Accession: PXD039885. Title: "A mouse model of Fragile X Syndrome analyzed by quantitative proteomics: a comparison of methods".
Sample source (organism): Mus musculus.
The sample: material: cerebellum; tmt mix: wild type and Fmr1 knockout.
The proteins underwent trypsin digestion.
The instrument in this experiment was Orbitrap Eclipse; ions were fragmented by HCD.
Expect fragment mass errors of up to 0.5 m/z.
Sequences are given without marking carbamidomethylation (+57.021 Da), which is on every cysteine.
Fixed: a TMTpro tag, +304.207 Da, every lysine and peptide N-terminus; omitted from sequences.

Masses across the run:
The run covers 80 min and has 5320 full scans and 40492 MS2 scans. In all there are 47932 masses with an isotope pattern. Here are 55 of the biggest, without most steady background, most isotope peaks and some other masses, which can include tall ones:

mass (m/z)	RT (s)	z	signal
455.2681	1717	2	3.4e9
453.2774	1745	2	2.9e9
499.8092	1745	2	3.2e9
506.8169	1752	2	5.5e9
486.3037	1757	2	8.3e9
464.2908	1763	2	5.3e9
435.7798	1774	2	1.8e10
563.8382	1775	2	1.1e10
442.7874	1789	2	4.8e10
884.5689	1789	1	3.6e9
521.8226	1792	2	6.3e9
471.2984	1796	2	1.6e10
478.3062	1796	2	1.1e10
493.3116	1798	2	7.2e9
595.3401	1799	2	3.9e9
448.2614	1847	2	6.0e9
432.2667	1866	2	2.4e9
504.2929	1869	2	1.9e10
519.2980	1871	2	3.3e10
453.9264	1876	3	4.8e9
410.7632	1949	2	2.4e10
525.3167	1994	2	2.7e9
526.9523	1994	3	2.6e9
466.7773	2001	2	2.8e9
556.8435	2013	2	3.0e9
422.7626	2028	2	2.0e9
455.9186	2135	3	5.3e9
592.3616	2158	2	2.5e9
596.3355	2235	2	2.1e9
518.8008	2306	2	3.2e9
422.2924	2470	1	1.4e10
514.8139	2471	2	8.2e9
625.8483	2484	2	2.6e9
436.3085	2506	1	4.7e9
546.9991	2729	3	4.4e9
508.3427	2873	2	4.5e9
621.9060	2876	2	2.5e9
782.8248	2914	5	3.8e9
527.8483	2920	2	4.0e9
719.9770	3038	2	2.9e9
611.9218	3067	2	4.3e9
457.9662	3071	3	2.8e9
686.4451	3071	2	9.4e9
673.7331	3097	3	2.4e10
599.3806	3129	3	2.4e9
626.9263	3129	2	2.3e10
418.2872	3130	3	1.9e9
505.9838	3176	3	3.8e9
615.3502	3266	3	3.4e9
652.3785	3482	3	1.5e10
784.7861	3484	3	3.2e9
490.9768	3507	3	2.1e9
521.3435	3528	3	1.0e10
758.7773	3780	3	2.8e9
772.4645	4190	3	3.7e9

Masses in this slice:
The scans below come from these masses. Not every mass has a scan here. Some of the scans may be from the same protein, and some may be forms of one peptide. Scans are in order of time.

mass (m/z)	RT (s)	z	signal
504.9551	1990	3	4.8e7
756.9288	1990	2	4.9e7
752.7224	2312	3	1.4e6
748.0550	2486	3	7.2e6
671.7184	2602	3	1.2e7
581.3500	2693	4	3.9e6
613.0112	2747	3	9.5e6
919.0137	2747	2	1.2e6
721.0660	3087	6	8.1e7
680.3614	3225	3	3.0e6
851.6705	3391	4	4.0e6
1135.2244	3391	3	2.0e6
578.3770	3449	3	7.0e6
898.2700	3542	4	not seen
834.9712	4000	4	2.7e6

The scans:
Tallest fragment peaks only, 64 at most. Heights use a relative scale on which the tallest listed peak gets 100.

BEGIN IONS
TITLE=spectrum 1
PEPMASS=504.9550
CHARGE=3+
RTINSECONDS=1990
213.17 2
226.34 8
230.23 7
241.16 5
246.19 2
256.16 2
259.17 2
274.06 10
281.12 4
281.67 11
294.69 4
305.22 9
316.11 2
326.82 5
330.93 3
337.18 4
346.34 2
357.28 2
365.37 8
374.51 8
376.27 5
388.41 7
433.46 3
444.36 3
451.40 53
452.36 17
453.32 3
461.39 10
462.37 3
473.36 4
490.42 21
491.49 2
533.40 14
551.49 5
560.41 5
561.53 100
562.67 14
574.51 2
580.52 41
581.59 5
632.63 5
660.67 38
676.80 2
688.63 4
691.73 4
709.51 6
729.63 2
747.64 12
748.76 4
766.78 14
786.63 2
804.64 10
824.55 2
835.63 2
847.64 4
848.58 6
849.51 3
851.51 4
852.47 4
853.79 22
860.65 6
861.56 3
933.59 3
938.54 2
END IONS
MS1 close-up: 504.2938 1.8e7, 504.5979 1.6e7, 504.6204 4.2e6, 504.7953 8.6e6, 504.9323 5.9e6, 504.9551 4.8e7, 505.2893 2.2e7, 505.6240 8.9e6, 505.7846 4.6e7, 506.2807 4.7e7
Assignment: AGGAVSGEEK, 99%
From: Acylamino-acid-releasing enzyme (Apeh, Q8R146)
Ions assigned:
b6++: 374.51
y1+: 451.40
y1+ iso1: 452.36
b3+: 490.42
b3+ iso1: 491.49
b4+: 561.53
b4+ iso1: 562.67
y2+: 580.52
y2+ iso1: 581.59
b5+: 660.67
y3+: 709.51
b6+: 747.64
b6+ iso1: 748.76
y4+: 766.78
b7+: 804.64
y5+: 853.79
b8+: 933.59

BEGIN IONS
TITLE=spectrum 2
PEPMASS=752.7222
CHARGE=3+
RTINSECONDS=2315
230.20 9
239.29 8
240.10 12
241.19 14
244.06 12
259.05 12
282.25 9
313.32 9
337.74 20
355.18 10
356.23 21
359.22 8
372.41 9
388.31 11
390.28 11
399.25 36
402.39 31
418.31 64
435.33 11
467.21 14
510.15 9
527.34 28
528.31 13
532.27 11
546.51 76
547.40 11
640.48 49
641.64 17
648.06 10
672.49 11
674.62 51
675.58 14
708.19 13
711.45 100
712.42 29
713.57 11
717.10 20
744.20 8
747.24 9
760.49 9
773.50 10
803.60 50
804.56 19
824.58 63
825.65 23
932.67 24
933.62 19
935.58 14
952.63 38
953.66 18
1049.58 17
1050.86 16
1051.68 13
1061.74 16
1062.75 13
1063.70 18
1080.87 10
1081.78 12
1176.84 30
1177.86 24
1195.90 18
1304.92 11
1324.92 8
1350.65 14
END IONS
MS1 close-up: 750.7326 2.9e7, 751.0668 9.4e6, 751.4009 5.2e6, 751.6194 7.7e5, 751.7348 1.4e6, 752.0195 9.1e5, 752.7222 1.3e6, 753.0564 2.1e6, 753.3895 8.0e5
Assignment: LQQEEEDQQLALQSHR, 99%
From: E3 ubiquitin-protein ligase RNF169 (Rnf169, E9Q7F2)
Ions assigned:
y3+: 399.25
b4++: 402.39
b1+: 418.31
y4+: 527.34
y4+ iso1: 528.31
b2+: 546.51
b2+ iso1: 547.40
y5+: 640.48
y5+ iso1: 641.64
b3+: 674.62
b3+ iso1: 675.58
b9-H2O++: 708.19
y6+: 711.45
y6+ iso1: 712.42
b9++: 717.10
b10++: 773.50
b4+: 803.60
b4+ iso1: 804.56
y7+: 824.58
y7+ iso1: 825.65
b5+: 932.67
y8+: 952.63
y8+ iso1: 953.66
b6+: 1061.74
b6+ iso1: 1062.75
y9-NH3+: 1063.70
b7+: 1176.84
b7+ iso1: 1177.86
y11+: 1324.92

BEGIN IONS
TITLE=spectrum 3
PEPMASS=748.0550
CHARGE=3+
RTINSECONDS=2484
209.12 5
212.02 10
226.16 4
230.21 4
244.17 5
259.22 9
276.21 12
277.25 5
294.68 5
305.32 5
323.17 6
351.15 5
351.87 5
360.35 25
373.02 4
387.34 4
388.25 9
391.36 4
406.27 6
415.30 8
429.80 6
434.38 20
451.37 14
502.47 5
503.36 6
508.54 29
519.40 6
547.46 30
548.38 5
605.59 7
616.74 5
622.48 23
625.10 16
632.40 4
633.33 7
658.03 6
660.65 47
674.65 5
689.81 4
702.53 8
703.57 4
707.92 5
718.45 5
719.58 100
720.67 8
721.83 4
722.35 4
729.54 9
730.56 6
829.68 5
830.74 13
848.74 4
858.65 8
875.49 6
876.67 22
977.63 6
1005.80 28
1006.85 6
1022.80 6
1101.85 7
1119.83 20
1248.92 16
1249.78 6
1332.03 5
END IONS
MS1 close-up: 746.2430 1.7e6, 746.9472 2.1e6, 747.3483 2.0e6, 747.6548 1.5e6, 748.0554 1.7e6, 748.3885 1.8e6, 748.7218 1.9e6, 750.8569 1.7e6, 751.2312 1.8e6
Assignment: EILSEENEM[+15.9949]QPNGK, 99%
From: Long-chain-fatty-acid--CoA ligase 4 (Acsl4, Q9QUJ7)
Ions assigned:
y4++: 360.35
b1+: 434.38
y1+: 451.37
y2+: 508.54
b2+: 547.46
b2+ iso1: 548.38
y3-NH3+: 605.59
y3+: 622.48
b8++: 625.10
b3+: 660.65
y4-NH3+: 702.53
y4-NH3+ iso1: 703.57
y4+: 719.58
y4+ iso1: 720.67
b4-H2O+: 729.54
y5-H2O+: 829.68
y5-NH3+: 830.74
b5-H2O+: 858.65
b5+: 876.67
b6+: 1005.80
b6+ iso1: 1006.85
b7+: 1119.83
b8+: 1248.92
b8+ iso1: 1249.78

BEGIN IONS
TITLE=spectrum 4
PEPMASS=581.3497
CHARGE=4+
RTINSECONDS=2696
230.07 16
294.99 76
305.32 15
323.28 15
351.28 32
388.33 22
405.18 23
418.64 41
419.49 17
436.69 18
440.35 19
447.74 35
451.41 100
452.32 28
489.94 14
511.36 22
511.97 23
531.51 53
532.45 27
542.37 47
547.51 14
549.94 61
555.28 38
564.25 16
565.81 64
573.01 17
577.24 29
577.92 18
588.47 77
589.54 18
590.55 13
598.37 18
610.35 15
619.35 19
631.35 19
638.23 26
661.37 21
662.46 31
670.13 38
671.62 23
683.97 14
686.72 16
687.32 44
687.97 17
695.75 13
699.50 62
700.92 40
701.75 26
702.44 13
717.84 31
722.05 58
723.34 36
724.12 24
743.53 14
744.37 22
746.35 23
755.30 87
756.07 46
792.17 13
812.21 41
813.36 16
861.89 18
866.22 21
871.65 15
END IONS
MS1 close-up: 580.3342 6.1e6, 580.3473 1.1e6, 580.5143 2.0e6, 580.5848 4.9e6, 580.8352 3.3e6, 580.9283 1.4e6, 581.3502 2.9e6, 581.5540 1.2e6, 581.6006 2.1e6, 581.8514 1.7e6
Assignment: ILPAHGQSETIGILHK, 99%
From: GRAM domain-containing protein 2B (Gramd2b, Q6PEM6)
Ions assigned:
y2++: 294.99
y1+: 451.41
y1+ iso1: 452.32
b7++: 511.36
b2+: 531.51
y12+++: 542.37
b8++: 555.28
y13+++: 565.81
prec-H2O++++: 577.24
y2+: 588.47
y2+ iso1: 589.54
b10++: 670.13
b4+: 699.50
y11++: 744.37
b12++: 755.30
y5+: 871.65

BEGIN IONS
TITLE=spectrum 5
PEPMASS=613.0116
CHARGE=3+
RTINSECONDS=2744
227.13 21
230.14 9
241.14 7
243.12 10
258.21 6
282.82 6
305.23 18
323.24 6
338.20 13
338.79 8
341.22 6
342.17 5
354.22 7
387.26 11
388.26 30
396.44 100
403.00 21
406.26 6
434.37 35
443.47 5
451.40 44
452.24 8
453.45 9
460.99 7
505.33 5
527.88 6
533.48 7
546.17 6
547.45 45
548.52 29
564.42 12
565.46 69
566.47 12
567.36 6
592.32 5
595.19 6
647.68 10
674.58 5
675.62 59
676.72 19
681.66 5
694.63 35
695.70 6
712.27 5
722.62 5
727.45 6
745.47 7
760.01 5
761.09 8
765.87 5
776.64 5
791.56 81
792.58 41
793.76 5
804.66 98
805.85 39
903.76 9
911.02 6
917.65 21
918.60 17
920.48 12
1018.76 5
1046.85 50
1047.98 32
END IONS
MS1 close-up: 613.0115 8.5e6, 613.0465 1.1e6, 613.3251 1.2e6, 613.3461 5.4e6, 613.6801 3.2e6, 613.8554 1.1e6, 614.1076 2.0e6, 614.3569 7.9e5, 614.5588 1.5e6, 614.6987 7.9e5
Assignment: ELQELEPENK, 99%
From: Geranylgeranyl transferase type-2 subunit alpha (Rabggta, Q9JHK4)
Ions assigned:
y4++: 396.44
b4++: 403.00
b1+: 434.37
y1+: 451.40
y1+ iso1: 452.24
y5++: 460.99
b2+: 547.45
y2+: 565.46
y2+ iso1: 566.47
b3+: 675.62
b3+ iso1: 676.72
y3+: 694.63
y3+ iso1: 695.70
y4+: 791.56
y4+ iso1: 792.58
b4+: 804.66
b4+ iso1: 805.85
b5+: 917.65
y5+: 920.48

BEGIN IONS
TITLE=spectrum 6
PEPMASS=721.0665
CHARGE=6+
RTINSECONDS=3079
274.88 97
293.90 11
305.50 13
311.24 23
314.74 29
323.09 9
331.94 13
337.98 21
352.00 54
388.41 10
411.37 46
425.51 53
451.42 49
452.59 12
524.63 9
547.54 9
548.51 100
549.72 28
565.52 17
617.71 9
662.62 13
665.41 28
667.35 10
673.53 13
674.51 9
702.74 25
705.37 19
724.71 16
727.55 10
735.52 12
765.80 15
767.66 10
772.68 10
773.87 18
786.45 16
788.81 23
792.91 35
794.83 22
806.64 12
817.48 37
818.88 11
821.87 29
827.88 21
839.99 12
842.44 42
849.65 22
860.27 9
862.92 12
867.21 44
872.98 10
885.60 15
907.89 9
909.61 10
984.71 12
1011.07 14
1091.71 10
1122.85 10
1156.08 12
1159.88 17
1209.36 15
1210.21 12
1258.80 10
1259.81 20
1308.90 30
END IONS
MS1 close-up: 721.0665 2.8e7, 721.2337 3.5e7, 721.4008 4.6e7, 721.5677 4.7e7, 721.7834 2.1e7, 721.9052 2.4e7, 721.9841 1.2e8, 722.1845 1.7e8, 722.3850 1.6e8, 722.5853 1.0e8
Assignment: IM[+15.9949]HFPTWVDLKGEDSVPDTVHHVVVPVNPK, 99%
From: ATP-dependent RNA helicase DDX1 (Ddx1, Q91VR5)
Ions assigned:
y2++: 274.88
y3++: 331.94
b3++: 352.00
b4++: 425.51
y1+: 451.42
y1+ iso1: 452.59
b6++: 524.63
b2-H2O+: 547.54
y2+: 548.51
b2+: 565.52
b7++: 617.71
y3+: 662.62
b9++: 724.71
b15+++: 794.83
b4+: 849.65

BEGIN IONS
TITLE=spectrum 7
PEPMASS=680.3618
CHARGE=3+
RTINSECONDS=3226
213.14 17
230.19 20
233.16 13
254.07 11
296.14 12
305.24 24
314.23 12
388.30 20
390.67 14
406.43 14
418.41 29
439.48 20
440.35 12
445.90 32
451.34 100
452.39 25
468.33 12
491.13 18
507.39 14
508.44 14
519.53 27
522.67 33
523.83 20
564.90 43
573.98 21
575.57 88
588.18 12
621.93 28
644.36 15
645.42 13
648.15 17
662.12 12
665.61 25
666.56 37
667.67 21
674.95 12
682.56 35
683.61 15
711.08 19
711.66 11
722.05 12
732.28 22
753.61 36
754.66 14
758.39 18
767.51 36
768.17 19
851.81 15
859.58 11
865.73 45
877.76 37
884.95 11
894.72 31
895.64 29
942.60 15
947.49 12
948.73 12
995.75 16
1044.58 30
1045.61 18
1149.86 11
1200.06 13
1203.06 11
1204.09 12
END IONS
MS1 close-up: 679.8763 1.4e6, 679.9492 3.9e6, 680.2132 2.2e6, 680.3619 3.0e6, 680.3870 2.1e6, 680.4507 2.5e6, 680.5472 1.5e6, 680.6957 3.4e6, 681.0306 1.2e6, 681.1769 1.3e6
Assignment: ITFLDTPGHAAFSAMR, 99%
From: Translation initiation factor IF-2, mitochondrial (Mtif2, Q91YJ5)
Ions assigned:
b1+: 418.41
y8++: 445.90
b2+: 519.53
y10++: 522.67
b8++: 575.57
b9++: 644.36
b3+: 666.56
b3+ iso1: 667.67
y6+: 682.56
y6+ iso1: 683.61
y7+: 753.61
y7+ iso1: 754.66
b5+: 894.72
y9+: 947.49
b6+: 995.75
y10+: 1044.58
y10+ iso1: 1045.61
b8+: 1149.86

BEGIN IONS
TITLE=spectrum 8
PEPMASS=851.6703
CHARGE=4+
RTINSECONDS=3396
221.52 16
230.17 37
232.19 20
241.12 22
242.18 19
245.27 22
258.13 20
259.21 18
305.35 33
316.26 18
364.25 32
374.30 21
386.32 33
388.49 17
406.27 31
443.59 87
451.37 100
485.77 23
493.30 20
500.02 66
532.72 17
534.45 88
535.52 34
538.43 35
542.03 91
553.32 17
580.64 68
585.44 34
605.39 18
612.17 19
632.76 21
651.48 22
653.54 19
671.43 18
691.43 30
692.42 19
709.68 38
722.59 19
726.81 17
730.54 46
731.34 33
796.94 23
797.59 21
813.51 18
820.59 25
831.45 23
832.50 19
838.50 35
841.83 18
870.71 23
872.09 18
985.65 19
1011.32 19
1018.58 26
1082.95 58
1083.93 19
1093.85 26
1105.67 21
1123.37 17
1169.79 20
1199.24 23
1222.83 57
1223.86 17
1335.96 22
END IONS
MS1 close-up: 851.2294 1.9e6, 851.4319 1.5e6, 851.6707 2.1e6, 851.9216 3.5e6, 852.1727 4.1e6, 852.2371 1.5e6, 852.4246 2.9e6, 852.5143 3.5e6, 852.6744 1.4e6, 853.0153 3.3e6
Assignment: TQPVTFDEIQEVEEEGVSPM[+15.9949]EEEK, 99%
From: Uncharacterized protein C11orf96 homolog (Ag2, Q3UPL5)
Ions assigned:
b1+: 406.27
y1+: 451.37
b2+: 534.45
b2+ iso1: 535.52
y6++: 542.03
y2+: 580.64
y7++: 585.44
y3+: 709.68
b4+: 730.54
y4-H2O+: 820.59
b5+: 831.45
y4+: 838.50
y5+: 985.65
y6+ or y16-H2O++: 1082.95
b7+: 1093.85
y7+: 1169.79
b8+: 1222.83
b8+ iso1: 1223.86
b9+: 1335.96

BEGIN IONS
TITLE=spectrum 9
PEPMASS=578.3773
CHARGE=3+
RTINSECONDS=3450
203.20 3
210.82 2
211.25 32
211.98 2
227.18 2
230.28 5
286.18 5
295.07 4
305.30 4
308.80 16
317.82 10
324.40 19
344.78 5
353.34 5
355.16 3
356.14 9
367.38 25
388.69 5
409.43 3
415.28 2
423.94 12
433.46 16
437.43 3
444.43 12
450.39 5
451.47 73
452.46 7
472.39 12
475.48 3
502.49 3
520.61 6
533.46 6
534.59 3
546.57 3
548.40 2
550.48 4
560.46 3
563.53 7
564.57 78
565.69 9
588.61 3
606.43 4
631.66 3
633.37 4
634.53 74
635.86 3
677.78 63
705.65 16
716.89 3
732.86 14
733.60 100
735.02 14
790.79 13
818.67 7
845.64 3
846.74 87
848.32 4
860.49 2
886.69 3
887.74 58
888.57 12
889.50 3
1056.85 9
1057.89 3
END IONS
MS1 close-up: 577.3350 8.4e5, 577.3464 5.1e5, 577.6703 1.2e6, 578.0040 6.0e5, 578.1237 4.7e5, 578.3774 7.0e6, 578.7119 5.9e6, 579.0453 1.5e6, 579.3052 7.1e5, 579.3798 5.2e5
Assignment: QSNVLPIIIK, 99%
From: Translation initiation factor IF-2, mitochondrial (Mtif2, Q91YJ5)
Ions assigned:
b3++: 317.82
b4++: 367.38
b5++: 423.94
b1+: 433.46
y5++: 444.43
y1+: 451.47
y1+ iso1: 452.46
b6++: 472.39
b2-H2O+: 502.49
y2-H2O+: 546.57
y7++: 550.48
y2+: 564.57
y2+ iso1: 565.69
a3+: 606.43
b3+: 634.53
y3+: 677.78
a4+: 705.65
b4+: 733.60
y4+: 790.79
b5+: 846.74
y5+: 887.74
y5+ iso1: 888.57
b7+: 1056.85
b7+ iso1: 1057.89

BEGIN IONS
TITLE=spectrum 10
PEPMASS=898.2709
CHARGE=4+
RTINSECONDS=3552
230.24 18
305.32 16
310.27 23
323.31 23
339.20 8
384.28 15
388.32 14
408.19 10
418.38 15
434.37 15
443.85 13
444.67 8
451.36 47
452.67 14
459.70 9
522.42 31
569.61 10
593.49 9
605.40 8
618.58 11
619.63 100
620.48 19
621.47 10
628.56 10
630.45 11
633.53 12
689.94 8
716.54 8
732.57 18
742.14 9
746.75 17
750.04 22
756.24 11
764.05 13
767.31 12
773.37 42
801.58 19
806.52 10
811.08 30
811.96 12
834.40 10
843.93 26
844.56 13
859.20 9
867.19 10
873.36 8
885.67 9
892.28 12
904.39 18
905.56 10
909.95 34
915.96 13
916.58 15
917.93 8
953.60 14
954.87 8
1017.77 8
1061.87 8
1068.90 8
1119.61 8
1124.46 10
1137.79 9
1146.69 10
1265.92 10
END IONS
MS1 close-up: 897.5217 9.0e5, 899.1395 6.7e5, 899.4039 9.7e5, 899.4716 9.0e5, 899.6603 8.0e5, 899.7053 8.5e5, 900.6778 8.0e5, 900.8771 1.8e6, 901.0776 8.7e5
Assignment: not identified

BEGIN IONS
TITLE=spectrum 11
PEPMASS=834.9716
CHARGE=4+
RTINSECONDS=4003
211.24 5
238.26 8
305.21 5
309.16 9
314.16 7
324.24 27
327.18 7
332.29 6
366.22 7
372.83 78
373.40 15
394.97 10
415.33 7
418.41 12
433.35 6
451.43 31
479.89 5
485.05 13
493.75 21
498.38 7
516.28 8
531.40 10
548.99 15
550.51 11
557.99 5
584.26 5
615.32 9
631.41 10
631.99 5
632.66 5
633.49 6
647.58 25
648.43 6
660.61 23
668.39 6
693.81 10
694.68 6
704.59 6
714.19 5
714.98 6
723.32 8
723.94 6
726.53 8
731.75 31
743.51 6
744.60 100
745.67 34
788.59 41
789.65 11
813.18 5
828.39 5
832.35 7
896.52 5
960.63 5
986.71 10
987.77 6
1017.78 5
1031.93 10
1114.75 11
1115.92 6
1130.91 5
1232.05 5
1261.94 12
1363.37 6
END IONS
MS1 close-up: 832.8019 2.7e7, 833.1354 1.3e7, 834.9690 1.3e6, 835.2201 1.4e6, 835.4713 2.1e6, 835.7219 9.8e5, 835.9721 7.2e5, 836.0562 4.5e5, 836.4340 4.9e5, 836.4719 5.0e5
Assignment: LLEAGPTQFTTPLPSFTTVASEPPVK, 99%
From: Bromodomain-containing protein 8 (Brd8, Q8R3B7)
Ions assigned:
y3++: 324.24
y4++: 372.83
b5++: 394.97
b1+: 418.41
y1-H2O+: 433.35
y1+: 451.43
y7++: 516.28
b2+: 531.40
y2+: 550.51
y3+: 647.58
y3+ iso1: 648.43
b3+: 660.61
y4-H2O+: 726.53
b4+: 731.75
y4+: 744.60
y4+ iso1: 745.67
b5+: 788.59
b5+ iso1: 789.65
y6+: 960.63
b7+: 986.71
b7+ iso1: 987.77
b8+: 1114.75
b8+ iso1: 1115.92
y8+: 1130.91
b9+: 1261.94

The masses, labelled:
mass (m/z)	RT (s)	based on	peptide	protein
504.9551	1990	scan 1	AGGAVSGEEK	Apeh
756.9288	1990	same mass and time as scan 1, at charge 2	AGGAVSGEEK	Apeh
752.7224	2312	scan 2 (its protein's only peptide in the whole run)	LQQEEEDQQLALQSHR	Rnf169 (rests on one peptide)
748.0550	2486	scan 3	EILSEENEM[+15.9949]QPNGK	Acsl4
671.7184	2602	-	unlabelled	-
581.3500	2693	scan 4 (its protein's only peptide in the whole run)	ILPAHGQSETIGILHK	Gramd2b (rests on one peptide)
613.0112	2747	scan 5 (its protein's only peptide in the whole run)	ELQELEPENK	Rabggta (rests on one peptide)
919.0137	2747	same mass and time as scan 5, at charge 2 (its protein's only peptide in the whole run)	ELQELEPENK	Rabggta (rests on one peptide)
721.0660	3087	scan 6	IM[+15.9949]HFPTWVDLKGEDSVPDTVHHVVVPVNPK	Ddx1
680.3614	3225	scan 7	ITFLDTPGHAAFSAMR	Mtif2
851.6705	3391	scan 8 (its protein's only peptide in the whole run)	TQPVTFDEIQEVEEEGVSPM[+15.9949]EEEK	Ag2 (rests on one peptide)
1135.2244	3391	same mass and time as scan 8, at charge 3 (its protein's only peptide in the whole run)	TQPVTFDEIQEVEEEGVSPM[+15.9949]EEEK	Ag2 (rests on one peptide)
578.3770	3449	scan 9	QSNVLPIIIK	Mtif2
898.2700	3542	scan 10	unlabelled	-
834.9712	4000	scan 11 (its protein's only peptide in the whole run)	LLEAGPTQFTTPLPSFTTVASEPPVK	Brd8 (rests on one peptide)

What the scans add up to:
- Scans 7 and 9: 2 peptides of Translation initiation factor IF-2, mitochondrial (Mtif2, Q91YJ5). These scans cover residues 230-245 and 512-521 of its 727 residues.